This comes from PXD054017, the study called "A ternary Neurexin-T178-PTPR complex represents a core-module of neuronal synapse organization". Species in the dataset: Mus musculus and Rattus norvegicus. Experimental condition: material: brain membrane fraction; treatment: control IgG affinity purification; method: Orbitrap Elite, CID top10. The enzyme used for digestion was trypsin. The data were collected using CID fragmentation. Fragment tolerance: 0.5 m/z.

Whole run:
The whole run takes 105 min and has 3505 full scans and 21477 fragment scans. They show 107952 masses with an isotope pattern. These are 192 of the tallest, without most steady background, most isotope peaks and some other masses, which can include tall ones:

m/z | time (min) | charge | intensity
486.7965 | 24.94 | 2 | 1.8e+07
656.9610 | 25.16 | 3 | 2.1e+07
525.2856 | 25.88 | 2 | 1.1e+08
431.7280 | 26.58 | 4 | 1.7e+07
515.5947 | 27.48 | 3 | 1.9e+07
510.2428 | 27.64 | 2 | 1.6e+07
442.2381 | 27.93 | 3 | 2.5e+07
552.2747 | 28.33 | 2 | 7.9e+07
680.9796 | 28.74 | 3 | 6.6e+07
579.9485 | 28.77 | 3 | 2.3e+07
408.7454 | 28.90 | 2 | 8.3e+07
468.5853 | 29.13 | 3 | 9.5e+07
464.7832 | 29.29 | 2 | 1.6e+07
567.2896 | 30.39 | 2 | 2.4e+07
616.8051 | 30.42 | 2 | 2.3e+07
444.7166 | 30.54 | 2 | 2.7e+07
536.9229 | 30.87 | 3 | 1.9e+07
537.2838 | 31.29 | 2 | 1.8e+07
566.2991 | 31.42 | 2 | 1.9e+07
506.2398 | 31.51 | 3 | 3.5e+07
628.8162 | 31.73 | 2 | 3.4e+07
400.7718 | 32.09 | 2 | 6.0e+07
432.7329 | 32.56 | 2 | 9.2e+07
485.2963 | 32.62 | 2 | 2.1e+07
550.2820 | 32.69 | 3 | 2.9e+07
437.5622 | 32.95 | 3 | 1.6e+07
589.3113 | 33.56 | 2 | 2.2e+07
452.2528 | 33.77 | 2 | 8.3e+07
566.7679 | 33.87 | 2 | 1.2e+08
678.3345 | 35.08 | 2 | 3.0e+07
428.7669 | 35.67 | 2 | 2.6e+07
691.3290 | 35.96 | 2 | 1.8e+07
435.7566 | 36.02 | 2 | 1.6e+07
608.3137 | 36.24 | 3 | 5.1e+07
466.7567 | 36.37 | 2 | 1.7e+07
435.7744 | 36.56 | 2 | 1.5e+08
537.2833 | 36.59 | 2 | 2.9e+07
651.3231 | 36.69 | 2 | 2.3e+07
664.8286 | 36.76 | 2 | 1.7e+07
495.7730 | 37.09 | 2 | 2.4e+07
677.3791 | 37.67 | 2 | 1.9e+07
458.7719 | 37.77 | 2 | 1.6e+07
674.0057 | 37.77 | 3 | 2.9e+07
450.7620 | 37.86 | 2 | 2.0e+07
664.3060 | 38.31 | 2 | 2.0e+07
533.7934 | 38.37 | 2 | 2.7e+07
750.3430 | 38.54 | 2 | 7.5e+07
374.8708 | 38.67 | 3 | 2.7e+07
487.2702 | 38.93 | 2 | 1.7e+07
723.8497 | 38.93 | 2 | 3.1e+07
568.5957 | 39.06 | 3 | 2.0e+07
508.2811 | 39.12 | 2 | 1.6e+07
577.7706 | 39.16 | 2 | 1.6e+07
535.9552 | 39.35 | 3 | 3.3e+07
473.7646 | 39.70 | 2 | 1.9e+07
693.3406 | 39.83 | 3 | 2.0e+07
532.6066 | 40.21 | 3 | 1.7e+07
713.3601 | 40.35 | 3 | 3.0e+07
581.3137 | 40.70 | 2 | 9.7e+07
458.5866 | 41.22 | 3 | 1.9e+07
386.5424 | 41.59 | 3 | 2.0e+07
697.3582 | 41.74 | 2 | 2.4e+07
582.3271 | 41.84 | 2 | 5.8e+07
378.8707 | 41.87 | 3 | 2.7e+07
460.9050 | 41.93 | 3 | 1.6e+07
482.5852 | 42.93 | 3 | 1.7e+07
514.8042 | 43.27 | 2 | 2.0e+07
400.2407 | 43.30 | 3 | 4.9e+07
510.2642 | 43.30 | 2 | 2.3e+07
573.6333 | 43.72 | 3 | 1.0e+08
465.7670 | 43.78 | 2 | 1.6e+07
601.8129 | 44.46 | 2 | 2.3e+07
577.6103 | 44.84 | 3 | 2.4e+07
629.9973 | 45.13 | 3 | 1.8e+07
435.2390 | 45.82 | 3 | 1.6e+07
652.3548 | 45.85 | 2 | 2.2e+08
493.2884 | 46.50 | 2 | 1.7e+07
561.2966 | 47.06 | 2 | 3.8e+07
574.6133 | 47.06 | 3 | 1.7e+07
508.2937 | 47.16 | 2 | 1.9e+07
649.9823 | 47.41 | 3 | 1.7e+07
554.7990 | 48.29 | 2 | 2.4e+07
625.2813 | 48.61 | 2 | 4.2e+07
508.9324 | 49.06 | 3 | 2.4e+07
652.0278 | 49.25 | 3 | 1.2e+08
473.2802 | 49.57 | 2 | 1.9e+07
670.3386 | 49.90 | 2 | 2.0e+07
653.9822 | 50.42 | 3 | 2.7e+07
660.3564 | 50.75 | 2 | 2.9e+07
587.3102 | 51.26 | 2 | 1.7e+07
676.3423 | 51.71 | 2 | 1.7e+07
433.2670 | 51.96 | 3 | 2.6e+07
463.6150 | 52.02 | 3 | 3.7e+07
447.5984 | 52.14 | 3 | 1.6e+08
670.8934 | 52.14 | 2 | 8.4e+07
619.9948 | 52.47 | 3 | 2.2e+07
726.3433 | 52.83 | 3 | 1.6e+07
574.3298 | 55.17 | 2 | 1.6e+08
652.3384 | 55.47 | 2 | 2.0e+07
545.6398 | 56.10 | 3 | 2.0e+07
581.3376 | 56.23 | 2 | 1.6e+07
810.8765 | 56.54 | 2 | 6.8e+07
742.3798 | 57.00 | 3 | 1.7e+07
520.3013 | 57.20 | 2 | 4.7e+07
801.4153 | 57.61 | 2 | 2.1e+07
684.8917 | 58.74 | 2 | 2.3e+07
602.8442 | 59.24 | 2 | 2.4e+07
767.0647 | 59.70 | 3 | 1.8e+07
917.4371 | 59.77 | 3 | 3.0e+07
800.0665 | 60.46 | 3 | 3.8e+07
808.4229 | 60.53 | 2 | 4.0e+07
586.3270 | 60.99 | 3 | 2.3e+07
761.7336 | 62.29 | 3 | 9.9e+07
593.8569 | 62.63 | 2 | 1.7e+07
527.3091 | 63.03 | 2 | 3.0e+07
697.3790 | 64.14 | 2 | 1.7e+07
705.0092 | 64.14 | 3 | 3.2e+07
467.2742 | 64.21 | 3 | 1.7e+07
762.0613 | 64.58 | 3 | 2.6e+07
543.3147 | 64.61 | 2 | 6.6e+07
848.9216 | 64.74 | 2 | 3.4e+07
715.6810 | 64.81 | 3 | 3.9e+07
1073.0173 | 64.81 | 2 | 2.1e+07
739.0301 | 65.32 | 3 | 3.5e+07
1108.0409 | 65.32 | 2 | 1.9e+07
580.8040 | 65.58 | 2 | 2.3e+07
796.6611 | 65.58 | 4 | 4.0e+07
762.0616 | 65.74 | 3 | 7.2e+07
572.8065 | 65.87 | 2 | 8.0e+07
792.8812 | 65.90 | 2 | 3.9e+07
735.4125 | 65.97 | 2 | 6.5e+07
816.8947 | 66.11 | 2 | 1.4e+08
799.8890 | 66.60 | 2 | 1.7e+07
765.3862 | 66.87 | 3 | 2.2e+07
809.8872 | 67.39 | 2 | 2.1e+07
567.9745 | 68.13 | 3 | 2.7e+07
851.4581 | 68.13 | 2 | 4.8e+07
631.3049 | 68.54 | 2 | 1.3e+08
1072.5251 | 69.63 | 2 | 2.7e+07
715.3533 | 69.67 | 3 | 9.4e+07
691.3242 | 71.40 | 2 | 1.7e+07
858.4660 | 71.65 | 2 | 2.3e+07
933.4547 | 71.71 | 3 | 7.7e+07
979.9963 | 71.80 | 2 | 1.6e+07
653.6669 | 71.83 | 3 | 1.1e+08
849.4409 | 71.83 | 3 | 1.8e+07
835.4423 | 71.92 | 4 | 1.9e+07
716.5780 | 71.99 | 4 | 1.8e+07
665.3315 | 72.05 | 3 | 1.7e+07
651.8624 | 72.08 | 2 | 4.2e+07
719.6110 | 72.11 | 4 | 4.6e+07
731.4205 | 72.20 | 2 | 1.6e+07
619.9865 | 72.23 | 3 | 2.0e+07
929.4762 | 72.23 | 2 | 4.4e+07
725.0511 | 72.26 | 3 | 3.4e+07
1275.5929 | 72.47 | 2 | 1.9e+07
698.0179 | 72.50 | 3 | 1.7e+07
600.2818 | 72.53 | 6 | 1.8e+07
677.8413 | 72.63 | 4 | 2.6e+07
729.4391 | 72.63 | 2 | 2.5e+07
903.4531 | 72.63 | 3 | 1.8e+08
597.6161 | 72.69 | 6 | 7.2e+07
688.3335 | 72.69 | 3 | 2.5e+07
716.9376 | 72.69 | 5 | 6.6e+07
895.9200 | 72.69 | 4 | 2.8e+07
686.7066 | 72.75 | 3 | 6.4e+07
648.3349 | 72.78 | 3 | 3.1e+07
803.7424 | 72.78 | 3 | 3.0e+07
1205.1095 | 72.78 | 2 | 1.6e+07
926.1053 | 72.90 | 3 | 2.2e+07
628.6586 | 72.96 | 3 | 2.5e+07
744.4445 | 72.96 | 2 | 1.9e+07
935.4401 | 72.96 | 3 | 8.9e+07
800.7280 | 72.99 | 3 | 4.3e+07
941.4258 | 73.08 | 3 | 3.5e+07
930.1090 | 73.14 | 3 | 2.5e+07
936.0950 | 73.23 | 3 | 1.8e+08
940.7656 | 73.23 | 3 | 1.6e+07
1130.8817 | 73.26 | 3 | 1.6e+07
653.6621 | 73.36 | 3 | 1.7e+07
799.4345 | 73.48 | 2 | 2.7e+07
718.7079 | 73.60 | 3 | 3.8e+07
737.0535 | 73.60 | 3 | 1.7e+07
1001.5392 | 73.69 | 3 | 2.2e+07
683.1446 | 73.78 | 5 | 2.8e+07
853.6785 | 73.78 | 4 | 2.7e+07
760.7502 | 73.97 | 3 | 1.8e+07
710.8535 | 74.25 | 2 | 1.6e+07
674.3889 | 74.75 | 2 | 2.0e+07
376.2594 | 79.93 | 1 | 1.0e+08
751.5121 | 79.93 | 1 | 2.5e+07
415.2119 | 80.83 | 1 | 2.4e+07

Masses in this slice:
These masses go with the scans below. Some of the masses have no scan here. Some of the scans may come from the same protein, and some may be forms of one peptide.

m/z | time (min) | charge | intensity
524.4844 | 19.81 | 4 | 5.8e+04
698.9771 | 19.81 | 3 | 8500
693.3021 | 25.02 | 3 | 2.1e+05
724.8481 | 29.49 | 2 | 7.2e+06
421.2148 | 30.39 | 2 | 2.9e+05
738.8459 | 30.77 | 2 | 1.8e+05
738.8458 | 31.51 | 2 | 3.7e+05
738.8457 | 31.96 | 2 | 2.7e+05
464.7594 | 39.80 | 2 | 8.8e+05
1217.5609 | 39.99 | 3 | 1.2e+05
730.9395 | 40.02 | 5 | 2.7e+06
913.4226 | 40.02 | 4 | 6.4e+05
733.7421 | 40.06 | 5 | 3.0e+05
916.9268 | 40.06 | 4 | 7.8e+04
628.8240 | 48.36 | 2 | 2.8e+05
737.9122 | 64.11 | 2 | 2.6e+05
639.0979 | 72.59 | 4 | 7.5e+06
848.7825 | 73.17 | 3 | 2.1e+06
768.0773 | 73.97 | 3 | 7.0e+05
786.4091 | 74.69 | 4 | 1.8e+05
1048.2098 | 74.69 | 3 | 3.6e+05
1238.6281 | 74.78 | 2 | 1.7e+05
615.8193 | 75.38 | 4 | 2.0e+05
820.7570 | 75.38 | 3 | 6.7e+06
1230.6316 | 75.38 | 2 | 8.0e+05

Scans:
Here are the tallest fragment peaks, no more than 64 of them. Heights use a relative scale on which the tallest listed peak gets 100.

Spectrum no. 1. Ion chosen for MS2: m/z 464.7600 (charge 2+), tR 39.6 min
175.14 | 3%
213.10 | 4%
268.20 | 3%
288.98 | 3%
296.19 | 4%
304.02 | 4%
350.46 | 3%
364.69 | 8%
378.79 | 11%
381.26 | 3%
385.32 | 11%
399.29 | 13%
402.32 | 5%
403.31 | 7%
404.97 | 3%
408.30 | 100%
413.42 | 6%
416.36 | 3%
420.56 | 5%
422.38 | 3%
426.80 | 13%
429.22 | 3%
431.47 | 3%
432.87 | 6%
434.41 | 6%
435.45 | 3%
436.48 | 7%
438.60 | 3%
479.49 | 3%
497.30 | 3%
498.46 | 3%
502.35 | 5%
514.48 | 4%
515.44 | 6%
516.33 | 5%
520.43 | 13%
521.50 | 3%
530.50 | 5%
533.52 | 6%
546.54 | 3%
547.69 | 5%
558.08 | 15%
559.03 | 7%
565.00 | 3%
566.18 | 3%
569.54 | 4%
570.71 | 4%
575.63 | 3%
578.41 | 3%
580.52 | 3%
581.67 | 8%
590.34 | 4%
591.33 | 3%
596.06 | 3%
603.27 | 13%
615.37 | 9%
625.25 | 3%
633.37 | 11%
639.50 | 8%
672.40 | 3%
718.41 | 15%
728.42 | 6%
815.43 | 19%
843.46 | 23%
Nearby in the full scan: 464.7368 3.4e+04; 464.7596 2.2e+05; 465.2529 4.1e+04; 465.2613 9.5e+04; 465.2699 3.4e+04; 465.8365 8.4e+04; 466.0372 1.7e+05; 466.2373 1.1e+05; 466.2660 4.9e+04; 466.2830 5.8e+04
Suggested sequence: IPDSIIS[+27.9949]R - 90%
Source protein: Gephyrin (Gphn, Q8BUV3, Mus musculus)
Peak annotations: 175.14: y1; 385.32: y3-H2O or a4; 399.29: y7-H2O 2+; 403.31: y3; 408.30: y7 2+; 603.27: y5; 639.50: b6; 718.41: y6; 815.43: y7

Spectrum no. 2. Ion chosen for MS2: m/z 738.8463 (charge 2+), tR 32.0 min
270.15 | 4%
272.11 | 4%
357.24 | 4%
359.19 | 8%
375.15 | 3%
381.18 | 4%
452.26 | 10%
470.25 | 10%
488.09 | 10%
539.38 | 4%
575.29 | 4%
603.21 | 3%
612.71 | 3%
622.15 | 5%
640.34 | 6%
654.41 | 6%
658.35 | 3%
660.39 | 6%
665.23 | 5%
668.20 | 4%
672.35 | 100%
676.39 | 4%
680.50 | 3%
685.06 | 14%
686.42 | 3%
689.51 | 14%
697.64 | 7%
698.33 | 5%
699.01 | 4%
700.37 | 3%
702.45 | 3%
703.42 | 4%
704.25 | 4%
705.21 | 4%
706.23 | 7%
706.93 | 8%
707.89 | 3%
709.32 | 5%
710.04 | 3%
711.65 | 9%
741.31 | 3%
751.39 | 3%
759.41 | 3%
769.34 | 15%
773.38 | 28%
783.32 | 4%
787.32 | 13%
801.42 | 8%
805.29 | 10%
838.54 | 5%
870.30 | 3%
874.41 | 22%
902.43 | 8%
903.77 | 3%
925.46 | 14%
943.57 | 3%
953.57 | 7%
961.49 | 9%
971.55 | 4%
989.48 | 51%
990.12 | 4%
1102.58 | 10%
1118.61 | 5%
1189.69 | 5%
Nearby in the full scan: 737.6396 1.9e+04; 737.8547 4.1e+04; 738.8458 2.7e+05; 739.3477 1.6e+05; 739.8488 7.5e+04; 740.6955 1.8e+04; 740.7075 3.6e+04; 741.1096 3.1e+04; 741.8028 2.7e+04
Suggested sequence: unknown

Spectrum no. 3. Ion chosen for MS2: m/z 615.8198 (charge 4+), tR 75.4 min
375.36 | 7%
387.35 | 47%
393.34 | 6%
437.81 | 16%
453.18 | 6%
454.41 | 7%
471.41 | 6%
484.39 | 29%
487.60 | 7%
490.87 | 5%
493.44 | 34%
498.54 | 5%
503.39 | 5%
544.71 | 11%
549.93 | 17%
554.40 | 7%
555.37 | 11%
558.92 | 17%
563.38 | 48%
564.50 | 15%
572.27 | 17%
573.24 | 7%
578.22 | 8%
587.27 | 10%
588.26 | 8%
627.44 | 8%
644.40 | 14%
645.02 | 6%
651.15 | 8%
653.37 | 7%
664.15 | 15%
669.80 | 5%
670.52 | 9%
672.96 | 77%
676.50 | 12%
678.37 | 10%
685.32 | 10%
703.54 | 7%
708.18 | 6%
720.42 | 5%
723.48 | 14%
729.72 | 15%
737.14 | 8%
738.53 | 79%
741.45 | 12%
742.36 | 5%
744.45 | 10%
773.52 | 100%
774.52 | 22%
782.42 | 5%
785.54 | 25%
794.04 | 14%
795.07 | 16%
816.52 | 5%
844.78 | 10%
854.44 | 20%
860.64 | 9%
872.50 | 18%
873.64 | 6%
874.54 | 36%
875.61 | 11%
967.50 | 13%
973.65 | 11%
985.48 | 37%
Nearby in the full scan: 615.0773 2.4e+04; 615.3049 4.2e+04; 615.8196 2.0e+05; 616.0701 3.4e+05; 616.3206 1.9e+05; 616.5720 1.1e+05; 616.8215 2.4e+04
Suggested sequence: EAPGMALAMLMGSLNVTPLGMLSR - 99%
Source protein: Gephyrin (Gphn, Q8BUV3, Mus musculus)
Peak annotations: 375.36: y3; 387.35: y7 2+; 437.81: y8 2+; 493.44: b10 2+; 563.38: y5; 564.50: y5 isotope; 587.27: b12 2+; 644.40: y12 2+; 670.52: b7; 672.96: y13 2+; 676.50: y6; 678.37: b14-H2O 2+; 723.48: b8-H2O; 738.53: y14 2+; 741.45: b8; 742.36: b8 isotope; 744.45: b15 2+; 773.52: y7; 774.52: y7 isotope; 794.04: b16 2+; 795.07: y15 2+; 844.78: b17 2+; 854.44: b9-H2O; 860.64: y16 2+; 872.50: b9; 873.64: b9 isotope; 874.54: y8; 875.61: y8 isotope; 967.50: b10-H2O; 973.65: y9; 985.48: b10

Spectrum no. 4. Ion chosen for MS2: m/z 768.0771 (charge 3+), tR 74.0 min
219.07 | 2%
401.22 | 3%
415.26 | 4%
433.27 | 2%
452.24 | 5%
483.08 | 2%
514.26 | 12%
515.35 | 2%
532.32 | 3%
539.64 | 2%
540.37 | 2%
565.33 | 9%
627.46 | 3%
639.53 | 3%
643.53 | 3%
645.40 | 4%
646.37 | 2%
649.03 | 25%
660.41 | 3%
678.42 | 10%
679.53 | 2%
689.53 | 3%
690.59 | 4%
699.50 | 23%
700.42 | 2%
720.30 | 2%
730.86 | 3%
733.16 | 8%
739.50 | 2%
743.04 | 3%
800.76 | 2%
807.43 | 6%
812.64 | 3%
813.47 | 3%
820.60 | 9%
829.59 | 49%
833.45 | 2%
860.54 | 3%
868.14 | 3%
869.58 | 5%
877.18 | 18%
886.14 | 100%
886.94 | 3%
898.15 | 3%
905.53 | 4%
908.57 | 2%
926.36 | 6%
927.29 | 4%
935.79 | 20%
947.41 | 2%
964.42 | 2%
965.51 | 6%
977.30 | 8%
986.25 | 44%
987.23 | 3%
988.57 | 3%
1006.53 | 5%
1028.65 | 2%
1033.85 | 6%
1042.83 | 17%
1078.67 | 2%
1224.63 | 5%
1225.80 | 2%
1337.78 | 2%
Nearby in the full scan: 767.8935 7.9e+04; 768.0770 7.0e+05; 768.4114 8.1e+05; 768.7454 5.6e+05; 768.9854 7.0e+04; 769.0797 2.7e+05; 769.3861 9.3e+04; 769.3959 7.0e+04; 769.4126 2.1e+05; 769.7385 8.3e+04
Suggested sequence: no reliable match

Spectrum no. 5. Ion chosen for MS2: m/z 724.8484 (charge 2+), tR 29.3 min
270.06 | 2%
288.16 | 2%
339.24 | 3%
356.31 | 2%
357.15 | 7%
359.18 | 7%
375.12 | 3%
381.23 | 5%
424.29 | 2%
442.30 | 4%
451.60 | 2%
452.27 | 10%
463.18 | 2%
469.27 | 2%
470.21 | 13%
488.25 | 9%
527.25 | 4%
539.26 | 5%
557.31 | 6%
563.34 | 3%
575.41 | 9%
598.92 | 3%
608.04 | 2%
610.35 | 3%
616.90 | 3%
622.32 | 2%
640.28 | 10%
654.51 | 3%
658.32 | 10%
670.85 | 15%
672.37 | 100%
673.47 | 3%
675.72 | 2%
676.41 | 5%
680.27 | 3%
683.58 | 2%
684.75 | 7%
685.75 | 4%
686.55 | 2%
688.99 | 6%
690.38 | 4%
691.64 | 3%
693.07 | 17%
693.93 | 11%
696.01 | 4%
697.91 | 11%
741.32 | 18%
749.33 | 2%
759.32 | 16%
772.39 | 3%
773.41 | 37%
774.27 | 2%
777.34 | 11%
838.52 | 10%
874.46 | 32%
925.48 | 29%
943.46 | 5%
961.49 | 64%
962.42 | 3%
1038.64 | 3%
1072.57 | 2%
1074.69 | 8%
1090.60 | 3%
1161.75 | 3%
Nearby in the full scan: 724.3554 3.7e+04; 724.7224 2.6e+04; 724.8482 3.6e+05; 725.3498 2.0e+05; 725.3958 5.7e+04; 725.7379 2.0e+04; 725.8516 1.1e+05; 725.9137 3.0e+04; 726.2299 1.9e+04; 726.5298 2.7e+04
Suggested sequence: DTASLSTTPSESPR - 99%
Source protein: Gephyrin (Gphn, Q8BUV3, Mus musculus)
Peak annotations: 270.06: b3-H2O; 288.16: b3; 357.15: b4-H2O; 359.18: y3; 375.12: b4; 470.21: b5-H2O; 488.25: y4 or b5; 575.41: y5 or b6; 616.90: y12 2+; 658.32: b7-H2O; 672.37: y6; 673.47: y6 isotope; 676.41: b7; 759.32: b8-H2O; 773.41: y7; 774.27: y7 isotope; 777.34: b8; 874.46: y8; 961.49: y9; 962.42: y9 isotope; 1072.57: b11-H2O; 1074.69: y10; 1090.60: b11; 1161.75: y11

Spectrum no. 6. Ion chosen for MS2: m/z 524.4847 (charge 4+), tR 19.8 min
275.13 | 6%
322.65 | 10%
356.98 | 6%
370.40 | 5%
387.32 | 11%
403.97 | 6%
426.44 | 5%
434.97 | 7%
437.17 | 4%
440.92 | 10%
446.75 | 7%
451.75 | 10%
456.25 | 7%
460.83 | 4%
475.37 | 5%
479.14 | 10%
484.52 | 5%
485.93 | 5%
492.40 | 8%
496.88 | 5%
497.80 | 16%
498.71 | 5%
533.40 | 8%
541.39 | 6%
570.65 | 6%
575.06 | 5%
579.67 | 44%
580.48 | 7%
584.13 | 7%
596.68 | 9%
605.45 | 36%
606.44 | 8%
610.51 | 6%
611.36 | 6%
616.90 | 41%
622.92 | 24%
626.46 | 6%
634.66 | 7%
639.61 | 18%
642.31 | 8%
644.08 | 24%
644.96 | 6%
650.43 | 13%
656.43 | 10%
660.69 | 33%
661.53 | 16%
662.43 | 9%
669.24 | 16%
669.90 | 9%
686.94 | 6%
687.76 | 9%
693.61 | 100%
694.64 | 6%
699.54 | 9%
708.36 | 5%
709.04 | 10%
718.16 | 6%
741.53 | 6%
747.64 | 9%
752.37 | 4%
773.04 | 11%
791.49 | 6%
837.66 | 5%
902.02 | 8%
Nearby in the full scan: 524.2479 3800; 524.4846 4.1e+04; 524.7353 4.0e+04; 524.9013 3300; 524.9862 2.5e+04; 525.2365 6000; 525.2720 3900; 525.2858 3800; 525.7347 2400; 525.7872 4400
Suggested sequence: QTEDKGVQC[+57.0215]EEEEEEKK - 99%
Source protein: Gephyrin (Gphn, Q8BUV3, Mus musculus)
Peak annotations: 275.13: y2; 533.40: y4; 579.67: y14 3+ or b10-H2O 2+; 605.45: y9 2+; 622.92: y15 3+; 642.31: b6-NH3; 650.43: b16 3+ or y16-H2O 3+; 656.43: y16 3+; 669.24: y10 2+; 747.64: y12 2+; 773.04: b13-H2O 2+; 791.49: y6; 902.02: b15-H2O 2+

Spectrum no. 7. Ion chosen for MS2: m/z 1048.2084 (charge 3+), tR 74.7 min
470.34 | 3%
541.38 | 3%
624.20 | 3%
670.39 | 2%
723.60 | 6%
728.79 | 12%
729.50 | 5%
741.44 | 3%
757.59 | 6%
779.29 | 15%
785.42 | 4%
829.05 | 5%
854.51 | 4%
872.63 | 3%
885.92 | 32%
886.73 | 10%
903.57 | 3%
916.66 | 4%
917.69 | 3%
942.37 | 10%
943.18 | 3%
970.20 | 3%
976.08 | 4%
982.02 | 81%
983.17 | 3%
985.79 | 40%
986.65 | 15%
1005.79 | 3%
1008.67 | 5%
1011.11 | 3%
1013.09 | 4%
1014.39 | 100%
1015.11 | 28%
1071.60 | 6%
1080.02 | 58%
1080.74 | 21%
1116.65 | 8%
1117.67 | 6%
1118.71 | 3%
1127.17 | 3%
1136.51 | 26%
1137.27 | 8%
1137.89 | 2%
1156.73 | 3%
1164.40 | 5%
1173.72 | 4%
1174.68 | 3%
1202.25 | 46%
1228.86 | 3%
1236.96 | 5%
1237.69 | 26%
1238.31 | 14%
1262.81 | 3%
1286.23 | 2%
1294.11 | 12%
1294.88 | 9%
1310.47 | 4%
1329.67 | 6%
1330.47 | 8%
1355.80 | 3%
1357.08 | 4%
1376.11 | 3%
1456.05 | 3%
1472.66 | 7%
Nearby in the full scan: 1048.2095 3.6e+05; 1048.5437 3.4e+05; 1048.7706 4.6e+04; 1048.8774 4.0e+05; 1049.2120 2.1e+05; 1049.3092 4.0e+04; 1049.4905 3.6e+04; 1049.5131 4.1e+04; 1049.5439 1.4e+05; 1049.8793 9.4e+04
Relative to scan 3, this peptide measures about 682.35 Da heavier. Shared peaks include scan 3's b7 and b8. Shifted by that mass, divided by the ion's charge: scan 3's y7 2+ to 728.79 (y13 2+ here), y8 2+ to 779.29 (y14 2+ here), y12 2+ to 985.79 (y18 2+ here), y13 2+ to 1014.39 (y19 2+ here), y14 2+ to 1080.02 (y20 2+ here).
Suggested sequence: EAPGMALAMLMGSLNVTPLGMLSRPVC[+57.0215]GIR - 90%
Source protein: Gephyrin (Gphn, Q8BUV3, Mus musculus)
Peak annotations: 670.39: b7; 728.79: y13 2+; 741.44: b8; 779.29: y14 2+; 885.92: y16 2+; 942.37: y17 2+; 985.79: y18 2+; 1014.39: y19 2+; 1080.02: y20 2+; 1116.65: b11; 1117.67: b11 isotope; 1136.51: y21 2+; 1173.72: b12; 1174.68: b12 isotope; 1294.11: y24 2+

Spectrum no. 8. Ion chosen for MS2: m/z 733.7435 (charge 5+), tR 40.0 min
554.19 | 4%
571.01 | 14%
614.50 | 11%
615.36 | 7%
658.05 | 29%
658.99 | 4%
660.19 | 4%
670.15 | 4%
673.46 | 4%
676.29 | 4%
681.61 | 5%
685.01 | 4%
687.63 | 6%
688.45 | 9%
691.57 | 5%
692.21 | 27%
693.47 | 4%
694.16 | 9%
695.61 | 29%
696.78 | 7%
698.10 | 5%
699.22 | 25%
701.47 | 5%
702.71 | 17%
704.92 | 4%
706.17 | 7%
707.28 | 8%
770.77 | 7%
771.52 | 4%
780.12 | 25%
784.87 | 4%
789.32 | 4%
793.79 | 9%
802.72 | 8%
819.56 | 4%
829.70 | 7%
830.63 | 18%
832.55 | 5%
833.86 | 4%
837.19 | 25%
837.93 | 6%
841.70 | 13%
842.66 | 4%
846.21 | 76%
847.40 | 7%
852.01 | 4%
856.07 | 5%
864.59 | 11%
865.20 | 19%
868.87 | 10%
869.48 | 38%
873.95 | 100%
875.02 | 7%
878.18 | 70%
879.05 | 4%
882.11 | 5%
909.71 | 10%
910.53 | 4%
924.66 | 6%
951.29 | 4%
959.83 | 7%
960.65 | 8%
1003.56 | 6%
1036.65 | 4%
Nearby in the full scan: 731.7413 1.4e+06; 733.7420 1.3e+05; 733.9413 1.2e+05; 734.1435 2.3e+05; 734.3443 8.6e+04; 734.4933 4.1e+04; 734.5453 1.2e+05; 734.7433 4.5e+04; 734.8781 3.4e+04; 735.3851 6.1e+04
Suggested sequence: no confident match

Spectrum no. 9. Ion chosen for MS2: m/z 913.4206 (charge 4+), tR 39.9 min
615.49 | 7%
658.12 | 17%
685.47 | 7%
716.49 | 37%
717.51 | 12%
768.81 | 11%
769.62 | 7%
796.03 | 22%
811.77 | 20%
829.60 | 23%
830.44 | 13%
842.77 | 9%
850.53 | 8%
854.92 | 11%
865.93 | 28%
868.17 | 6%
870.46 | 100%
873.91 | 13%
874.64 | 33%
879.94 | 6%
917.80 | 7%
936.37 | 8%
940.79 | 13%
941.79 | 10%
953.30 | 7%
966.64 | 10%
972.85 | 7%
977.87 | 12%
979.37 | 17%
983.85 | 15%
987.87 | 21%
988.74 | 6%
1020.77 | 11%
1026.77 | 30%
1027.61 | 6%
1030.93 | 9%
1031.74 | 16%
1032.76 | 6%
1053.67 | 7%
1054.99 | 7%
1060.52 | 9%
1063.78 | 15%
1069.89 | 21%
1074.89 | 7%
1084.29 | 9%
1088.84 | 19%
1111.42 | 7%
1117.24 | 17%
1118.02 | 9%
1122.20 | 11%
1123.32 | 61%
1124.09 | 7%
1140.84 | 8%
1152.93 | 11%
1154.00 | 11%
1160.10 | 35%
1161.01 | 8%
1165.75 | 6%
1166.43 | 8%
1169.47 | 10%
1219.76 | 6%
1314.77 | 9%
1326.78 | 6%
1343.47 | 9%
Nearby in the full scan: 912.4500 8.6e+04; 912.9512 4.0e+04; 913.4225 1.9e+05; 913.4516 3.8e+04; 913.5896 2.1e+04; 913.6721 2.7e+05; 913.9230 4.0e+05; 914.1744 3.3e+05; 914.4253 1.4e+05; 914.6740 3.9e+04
Suggested sequence: GVQC[+57.0215]EEEEEEKKDSGVASTEDSSSSHITAAALAAK - 99%
Source protein: Gephyrin (Gphn, Q8BUV3, Mus musculus)
Peak annotations: 615.49: y7; 658.12: y14 2+; 716.49: y8; 717.51: y8 isotope; 796.03: b13 2+; 829.60: y9; 873.91: y18 2+; 940.79: y28 3+; 966.64: y10; 1026.77: y30 3+; 1053.67: y11; 1088.84: y23 2+; 1111.42: b20 2+; 1123.32: y32 3+; 1152.93: y24 2+; 1160.10: b21-H2O 2+; 1165.75: y33 3+; 1314.77: y14; 1343.47: b25 2+

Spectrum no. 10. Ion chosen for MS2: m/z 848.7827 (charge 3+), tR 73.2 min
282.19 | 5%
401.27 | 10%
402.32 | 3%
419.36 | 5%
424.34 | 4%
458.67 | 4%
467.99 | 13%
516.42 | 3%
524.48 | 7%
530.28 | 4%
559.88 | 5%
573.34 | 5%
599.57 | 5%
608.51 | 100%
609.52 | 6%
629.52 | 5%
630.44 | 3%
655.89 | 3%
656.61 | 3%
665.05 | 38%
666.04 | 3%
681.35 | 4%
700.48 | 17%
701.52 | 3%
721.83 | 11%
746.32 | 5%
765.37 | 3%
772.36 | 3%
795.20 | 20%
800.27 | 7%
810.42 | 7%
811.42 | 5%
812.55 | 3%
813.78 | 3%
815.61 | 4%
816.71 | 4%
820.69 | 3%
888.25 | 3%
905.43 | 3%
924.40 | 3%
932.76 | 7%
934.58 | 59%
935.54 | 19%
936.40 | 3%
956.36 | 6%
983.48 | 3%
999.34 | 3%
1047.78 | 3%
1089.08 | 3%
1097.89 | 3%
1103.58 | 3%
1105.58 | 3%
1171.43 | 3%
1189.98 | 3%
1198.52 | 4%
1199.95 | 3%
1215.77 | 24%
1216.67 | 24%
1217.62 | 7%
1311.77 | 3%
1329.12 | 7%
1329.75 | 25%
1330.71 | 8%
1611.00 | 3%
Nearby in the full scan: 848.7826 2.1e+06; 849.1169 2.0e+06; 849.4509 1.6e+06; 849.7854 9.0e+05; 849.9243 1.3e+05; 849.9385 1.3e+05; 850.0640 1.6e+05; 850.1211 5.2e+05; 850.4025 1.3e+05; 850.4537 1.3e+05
Suggested sequence: KGSQEC[+47.9847]FQFILPALPHAIDLLR - 90%
Source protein: Gephyrin (Gphn, Q8BUV3, Mus musculus)
Peak annotations: 401.27: y3 or b4; 419.36: y7 2+; 467.99: y8 2+; 516.42: y4; 530.28: b5; 559.88: y10 2+; 608.51: y11 2+; 629.52: y5; 665.05: y12 2+; 681.35: b6; 700.48: y6; 701.52: y6 isotope; 721.83: y13 2+; 795.20: y14 2+; 810.42: b7-H2O; 932.76: y16 2+; 934.58: y8; 935.54: y8 isotope; 956.36: b8; 1047.78: y9; 1103.58: b9; 1198.52: b10-H2O; 1215.77: y11; 1329.75: b11; 1330.71: b11 isotope; 1611.00: b14

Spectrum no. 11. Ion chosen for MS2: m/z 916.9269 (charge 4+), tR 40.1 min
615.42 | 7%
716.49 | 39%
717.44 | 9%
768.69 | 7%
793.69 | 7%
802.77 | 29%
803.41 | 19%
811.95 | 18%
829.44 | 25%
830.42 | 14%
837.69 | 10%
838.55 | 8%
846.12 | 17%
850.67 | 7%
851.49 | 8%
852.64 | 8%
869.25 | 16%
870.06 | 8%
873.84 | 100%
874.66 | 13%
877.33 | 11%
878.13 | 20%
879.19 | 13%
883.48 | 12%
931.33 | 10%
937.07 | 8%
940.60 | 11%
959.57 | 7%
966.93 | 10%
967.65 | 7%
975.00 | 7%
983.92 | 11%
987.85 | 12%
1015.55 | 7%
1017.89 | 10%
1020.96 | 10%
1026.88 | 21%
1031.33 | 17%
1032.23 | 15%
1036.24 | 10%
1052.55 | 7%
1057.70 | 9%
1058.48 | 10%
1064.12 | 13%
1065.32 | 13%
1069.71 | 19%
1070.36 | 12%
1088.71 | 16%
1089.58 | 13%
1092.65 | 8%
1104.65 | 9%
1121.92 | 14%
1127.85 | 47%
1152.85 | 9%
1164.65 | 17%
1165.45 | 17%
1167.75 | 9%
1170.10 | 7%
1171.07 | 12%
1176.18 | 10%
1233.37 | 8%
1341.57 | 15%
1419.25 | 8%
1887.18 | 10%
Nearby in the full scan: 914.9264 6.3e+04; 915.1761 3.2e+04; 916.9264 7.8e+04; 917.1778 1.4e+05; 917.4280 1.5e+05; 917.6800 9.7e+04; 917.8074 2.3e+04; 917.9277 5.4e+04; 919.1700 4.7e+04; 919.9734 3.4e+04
Suggested sequence: GVQC[+57.0215]E[+14.0157]EEEEEKKDSGVASTEDSSSSHITAAALAAK - 25%; GVQC[+57.0215]EE[+14.0157]EEEEKKDSGVASTEDSSSSHITAAALAAK - 25%; GVQC[+57.0215]EEEE[+14.0157]EEKKDSGVASTEDSSSSHITAAALAAK - 10%; GVQC[+57.0215]EEE[+14.0157]EEEKKDSGVASTEDSSSSHITAAALAAK - 10%
The site of the modification is ambiguous.
Source protein: Gephyrin (Gphn, Q8BUV3, Mus musculus), if the peptide is right
Peak annotations for the first candidate: 615.42: y7; 716.49: y8; 717.44: y8 isotope; 768.69: y24 3+; 802.77: b13 2+; 829.44: y9; 846.12: b7 or b14 2+; 873.84: y18 2+; 987.85: y21 2+; 1031.33: y22 2+; 1088.71: y23 2+ or b31 3+; 1127.85: y32 3+; 1152.85: y24 2+; 1170.10: y33 3+; 1176.18: b21 2+; 1233.37: b10

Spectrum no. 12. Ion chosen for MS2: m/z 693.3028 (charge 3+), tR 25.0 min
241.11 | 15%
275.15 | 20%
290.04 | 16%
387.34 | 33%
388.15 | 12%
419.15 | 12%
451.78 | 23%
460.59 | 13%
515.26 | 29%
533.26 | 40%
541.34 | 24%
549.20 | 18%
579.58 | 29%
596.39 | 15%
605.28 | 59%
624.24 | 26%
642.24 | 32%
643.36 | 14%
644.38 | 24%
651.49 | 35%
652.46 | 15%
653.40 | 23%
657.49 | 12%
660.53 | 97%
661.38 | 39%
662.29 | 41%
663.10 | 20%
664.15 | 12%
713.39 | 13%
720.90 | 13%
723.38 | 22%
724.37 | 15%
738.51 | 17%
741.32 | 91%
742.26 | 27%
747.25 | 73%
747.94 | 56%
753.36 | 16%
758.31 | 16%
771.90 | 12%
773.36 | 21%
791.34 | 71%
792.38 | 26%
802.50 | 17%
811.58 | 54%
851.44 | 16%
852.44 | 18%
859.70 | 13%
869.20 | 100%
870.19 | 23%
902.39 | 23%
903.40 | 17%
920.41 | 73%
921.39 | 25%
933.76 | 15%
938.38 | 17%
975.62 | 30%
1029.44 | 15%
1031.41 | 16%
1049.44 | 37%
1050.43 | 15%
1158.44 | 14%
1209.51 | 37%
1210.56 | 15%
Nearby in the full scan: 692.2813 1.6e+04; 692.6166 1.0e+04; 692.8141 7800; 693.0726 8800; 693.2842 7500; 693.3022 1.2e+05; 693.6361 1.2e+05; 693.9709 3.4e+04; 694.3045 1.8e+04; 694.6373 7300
Relative to scan 6, this peptide measures about 17.02 Da lighter. The peaks in common include scan 6's y2, y4, y6, y9 2+ and y12 2+.
Suggested sequence: [-17.0265]-QTEDKGVQC[+57.0215]EEEEEEKK - 99%
Source protein: Gephyrin (Gphn, Q8BUV3, Mus musculus)
Peak annotations: 275.15: y2; 515.26: b9 2+ or y4-H2O; 533.26: y4; 579.58: b10 2+ or y14 3+; 596.39: y9-H2O 2+; 605.28: y9 2+; 624.24: b6-H2O; 642.24: b6; 643.36: b6 isotope; 644.38: b11 2+ or y5-H2O; 662.29: y5; 663.10: y5 isotope; 723.38: b7-H2O; 741.32: b7; 742.26: b7 isotope; 747.25: y12 2+; 773.36: b13 2+ or y6-H2O; 791.34: y6; 792.38: y6 isotope; 802.50: y13-H2O 2+; 811.58: y13 2+; 869.20: y14 2+; 902.39: b15 2+ or y7-H2O; 920.41: y7; 921.39: y7 isotope; 1029.44: b9; 1031.41: y8-H2O; 1049.44: y8; 1050.43: y8 isotope; 1158.44: b10; 1209.51: y9; 1210.56: y9 isotope

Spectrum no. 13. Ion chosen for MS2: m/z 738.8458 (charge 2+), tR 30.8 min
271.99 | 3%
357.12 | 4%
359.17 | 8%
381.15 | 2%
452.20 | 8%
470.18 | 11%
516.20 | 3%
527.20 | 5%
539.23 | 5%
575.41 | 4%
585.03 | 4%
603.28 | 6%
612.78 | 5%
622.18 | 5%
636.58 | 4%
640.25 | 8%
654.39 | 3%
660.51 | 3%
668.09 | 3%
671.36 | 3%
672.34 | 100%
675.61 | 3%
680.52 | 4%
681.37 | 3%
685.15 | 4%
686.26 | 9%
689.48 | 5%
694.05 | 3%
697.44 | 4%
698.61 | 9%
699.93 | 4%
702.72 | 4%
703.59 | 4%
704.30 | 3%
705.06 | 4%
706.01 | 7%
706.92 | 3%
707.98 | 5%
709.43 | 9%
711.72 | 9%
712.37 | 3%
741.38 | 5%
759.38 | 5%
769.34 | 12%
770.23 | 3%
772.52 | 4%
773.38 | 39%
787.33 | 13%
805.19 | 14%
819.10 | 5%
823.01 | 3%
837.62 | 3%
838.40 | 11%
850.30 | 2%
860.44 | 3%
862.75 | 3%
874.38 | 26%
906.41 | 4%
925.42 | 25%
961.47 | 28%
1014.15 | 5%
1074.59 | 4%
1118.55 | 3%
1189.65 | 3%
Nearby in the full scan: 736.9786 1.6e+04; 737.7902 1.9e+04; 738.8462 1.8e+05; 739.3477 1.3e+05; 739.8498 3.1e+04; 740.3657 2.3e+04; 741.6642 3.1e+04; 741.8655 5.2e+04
Against scan 5, the neutral mass is about 27.99 Da heavier. Recurring here: scan 5's y3, y6, y7, y8, y9 and y10. Moved by the same mass: that scan's b7 to 704.30, b11 to 1118.55, y11 to 1189.65.
Suggested sequence: DTAS[+27.9949]LSTTPSESPR - 70%; DT[+27.9949]ASLSTTPSESPR - 10%; [+27.9949]-DTASLSTTPSESPR - 5%
The site of the modification is ambiguous.
Source protein: Gephyrin (Gphn, Q8BUV3, Mus musculus)
Peak annotations for the first candidate: 359.17: y3; 470.18: y4-H2O; 516.20: b5; 603.28: b6; 654.39: y6-H2O; 672.34: y6; 686.26: b7-H2O; 704.30: b7; 773.38: y7; 787.33: b8-H2O; 874.38: y8; 961.47: y9; 1074.59: y10; 1118.55: b11; 1189.65: y11

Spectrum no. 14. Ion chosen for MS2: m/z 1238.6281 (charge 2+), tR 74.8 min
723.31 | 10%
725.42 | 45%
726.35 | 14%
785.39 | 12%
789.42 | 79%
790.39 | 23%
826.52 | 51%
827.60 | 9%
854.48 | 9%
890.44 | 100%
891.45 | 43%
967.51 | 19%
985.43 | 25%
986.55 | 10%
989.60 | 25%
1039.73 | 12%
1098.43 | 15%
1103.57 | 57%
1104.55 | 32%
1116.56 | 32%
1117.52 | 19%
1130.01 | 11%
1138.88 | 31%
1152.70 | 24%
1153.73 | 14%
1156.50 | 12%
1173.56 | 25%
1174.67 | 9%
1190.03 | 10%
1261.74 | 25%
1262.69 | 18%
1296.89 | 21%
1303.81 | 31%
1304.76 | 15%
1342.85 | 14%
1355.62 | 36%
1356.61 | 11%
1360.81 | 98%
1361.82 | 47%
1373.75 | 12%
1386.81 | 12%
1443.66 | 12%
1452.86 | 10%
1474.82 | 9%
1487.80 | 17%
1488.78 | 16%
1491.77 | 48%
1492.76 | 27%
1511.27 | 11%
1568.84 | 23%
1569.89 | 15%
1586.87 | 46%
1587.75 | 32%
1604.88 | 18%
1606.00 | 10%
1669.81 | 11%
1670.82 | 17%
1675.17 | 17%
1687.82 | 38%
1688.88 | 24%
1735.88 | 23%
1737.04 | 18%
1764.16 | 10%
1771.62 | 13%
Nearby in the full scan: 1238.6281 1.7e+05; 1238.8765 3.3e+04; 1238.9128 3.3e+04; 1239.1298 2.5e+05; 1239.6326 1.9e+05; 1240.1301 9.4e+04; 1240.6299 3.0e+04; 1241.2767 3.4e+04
Relative to scan 3, the neutral mass is about 15.99 Da heavier. Recurring here: scan 3's b10. Shifted by that mass: that scan's y7 to 789.42, y8 to 890.44, y9 to 989.60.
Suggested sequence: EAPGMALAMLMGSLNVTPLGM[+15.9949]LSR - 90%
Source protein: Gephyrin (Gphn, Q8BUV3, Mus musculus)
Peak annotations: 723.31: b8-H2O; 789.42: y7; 790.39: y7 isotope; 854.48: b9-H2O; 890.44: y8; 891.45: y8 isotope; 967.51: b10-H2O; 985.43: b10; 986.55: b10 isotope; 989.60: y9; 1098.43: b11-H2O; 1103.57: y10; 1104.55: y10 isotope; 1116.56: b11; 1117.52: b11 isotope; 1138.88: y22 2+; 1173.56: b12; 1174.67: b12 isotope; 1303.81: y12; 1304.76: y12 isotope; 1355.62: b14-H2O; 1356.61: b14-H2O isotope; 1360.81: y13; 1361.82: y13 isotope; 1373.75: b14; 1487.80: b15; 1488.78: b15 isotope; 1491.77: y14; 1492.76: y14 isotope; 1568.84: b16-H2O; 1569.89: b16-H2O isotope; 1586.87: b16; 1587.75: b16 isotope; 1604.88: y15; 1606.00: y15 isotope; 1669.81: b17-H2O; 1670.82: b17-NH3; 1687.82: b17; 1688.88: b17 isotope; 1735.88: y16; 1737.04: y16 isotope

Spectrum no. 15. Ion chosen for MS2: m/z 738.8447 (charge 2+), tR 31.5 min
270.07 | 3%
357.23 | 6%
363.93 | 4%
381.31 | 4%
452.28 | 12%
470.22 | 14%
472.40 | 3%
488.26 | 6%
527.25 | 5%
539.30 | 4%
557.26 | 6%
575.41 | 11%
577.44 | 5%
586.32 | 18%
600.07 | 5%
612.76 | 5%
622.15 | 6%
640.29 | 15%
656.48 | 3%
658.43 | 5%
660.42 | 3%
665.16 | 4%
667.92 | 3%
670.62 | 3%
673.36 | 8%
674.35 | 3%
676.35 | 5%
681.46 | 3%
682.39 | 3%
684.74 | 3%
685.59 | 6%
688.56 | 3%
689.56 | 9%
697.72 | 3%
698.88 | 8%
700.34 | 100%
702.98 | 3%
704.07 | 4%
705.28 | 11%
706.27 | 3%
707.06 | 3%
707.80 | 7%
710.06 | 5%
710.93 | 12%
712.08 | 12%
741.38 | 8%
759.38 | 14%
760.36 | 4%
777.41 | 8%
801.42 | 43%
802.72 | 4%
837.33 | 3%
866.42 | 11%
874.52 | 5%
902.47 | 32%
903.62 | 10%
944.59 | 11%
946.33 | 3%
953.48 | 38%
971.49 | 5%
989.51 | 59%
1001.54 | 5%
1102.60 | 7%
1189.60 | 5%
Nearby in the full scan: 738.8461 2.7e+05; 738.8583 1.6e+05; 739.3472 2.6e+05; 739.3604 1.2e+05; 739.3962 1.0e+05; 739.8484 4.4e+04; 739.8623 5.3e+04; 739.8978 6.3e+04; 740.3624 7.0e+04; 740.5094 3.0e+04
Compared with scan 5, the neutral mass is about 27.99 Da heavier. The peaks in common include scan 5's b7 and b8. Moved by the same mass: scan 5's y6 to 700.34, y7 to 801.42, y8 to 902.47, y9 to 989.51, y10 to 1102.60.
Suggested sequence: DTASLSTTPSES[+27.9949]PR - 85%
Source protein: Gephyrin (Gphn, Q8BUV3, Mus musculus)
Peak annotations: 270.07: b3-H2O; 357.23: b4-H2O; 470.22: b5-H2O; 488.26: b5; 557.26: b6-H2O; 575.41: b6; 586.32: y5-NH3 or y11-H2O 2+; 658.43: b7-H2O; 676.35: b7; 681.46: y13 2+; 682.39: y6-H2O; 700.34: y6; 759.38: b8-H2O; 760.36: b8-H2O isotope; 777.41: b8; 801.42: y7; 874.52: b9; 902.47: y8; 903.62: y8 isotope; 971.49: y9-H2O; 989.51: y9; 1102.60: y10; 1189.60: y11

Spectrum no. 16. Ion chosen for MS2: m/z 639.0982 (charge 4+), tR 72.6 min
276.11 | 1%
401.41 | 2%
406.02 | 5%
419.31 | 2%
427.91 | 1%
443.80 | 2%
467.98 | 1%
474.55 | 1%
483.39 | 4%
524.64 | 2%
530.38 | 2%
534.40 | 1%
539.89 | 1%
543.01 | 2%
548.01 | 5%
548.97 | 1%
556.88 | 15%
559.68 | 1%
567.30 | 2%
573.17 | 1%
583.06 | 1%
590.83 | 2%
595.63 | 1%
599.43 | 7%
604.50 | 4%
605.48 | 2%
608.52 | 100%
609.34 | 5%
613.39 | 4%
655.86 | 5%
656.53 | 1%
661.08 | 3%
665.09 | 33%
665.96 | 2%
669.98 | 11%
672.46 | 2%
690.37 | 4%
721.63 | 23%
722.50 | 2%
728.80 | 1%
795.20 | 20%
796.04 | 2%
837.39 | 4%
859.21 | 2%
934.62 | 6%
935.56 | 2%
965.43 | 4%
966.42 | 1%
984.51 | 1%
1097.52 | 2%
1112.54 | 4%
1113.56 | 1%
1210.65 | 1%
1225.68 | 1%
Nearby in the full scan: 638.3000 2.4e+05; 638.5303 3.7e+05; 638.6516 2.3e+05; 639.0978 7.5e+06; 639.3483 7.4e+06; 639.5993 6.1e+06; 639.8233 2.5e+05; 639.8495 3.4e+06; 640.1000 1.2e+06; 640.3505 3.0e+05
Against scan 10, the neutral mass is about 9.04 Da heavier. The peaks in common include that scan's b5, y8, y11 2+, y12 2+, y13 2+ and y14 2+. Shifted by that mass: scan 10's b6 to 690.37, b8 to 965.43, b9 to 1112.54.
Suggested sequence: KGSQEC[+57.0215]FQFILPALPHAIDLLR - 99%
Source protein: Gephyrin (Gphn, Q8BUV3, Mus musculus)
Peak annotations: 406.02: y11 3+; 443.80: y12 3+; 483.39: b8 2+; 530.38: b5; 556.88: b9 2+; 599.43: y11-H2O 2+; 608.52: y11 2+; 613.39: b10 2+; 665.09: y12 2+; 669.98: b11 2+; 690.37: b6; 721.63: y13 2+; 795.20: y14 2+; 837.39: b7; 934.62: y8; 935.56: y8 isotope; 965.43: b8; 966.42: b8 isotope; 1112.54: b9; 1113.56: b9 isotope

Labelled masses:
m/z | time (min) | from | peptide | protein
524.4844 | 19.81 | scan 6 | QTEDKGVQC[+57.0215]EEEEEEKK | Gphn
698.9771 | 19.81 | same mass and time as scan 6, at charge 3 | QTEDKGVQC[+57.0215]EEEEEEKK | Gphn
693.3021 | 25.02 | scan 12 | [-17.0265]-QTEDKGVQC[+57.0215]EEEEEEKK | Gphn
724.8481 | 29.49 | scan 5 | DTASLSTTPSESPR | Gphn
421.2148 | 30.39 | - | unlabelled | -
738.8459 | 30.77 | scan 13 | DTAS[+27.9949]LSTTPSESPR (site uncertain) | Gphn
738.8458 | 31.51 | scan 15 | DTASLSTTPSES[+27.9949]PR | Gphn
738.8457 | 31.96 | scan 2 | unlabelled | -
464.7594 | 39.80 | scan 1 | IPDSIIS[+27.9949]R | Gphn
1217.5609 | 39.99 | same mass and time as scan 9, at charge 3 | GVQC[+57.0215]EEEEEEKKDSGVASTEDSSSSHITAAALAAK | Gphn
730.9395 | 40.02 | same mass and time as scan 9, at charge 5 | GVQC[+57.0215]EEEEEEKKDSGVASTEDSSSSHITAAALAAK | Gphn
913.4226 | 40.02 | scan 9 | GVQC[+57.0215]EEEEEEKKDSGVASTEDSSSSHITAAALAAK | Gphn
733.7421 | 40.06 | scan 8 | unlabelled | -
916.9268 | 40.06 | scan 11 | GVQC[+57.0215]E[+14.0157]EEEEEKKDSGVASTEDSSSSHITAAALAAK (only a guess) | Gphn, if the peptide is right
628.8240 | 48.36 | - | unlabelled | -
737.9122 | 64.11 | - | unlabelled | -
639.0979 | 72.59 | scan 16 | KGSQEC[+57.0215]FQFILPALPHAIDLLR | Gphn
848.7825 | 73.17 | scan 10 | KGSQEC[+47.9847]FQFILPALPHAIDLLR | Gphn
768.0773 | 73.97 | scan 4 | unlabelled | -
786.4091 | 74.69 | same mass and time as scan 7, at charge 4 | EAPGMALAMLMGSLNVTPLGMLSRPVC[+57.0215]GIR | Gphn
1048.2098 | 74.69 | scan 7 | EAPGMALAMLMGSLNVTPLGMLSRPVC[+57.0215]GIR | Gphn
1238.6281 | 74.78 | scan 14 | EAPGMALAMLMGSLNVTPLGM[+15.9949]LSR | Gphn
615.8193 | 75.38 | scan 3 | EAPGMALAMLMGSLNVTPLGMLSR | Gphn
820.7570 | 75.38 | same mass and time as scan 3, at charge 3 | EAPGMALAMLMGSLNVTPLGMLSR | Gphn
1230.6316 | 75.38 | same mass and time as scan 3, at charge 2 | EAPGMALAMLMGSLNVTPLGMLSR | Gphn

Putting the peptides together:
- Scans 1, 3, 5, 6, 7, 9, 10, 12, 13, 14, 15 and 16: 7 peptides of Gephyrin (Gphn, Q8BUV3, Mus musculus). These scans cover residues 107-136, 149-170, 204-251 and 259-272 of its 769 residues. Scan 11 may belong here too.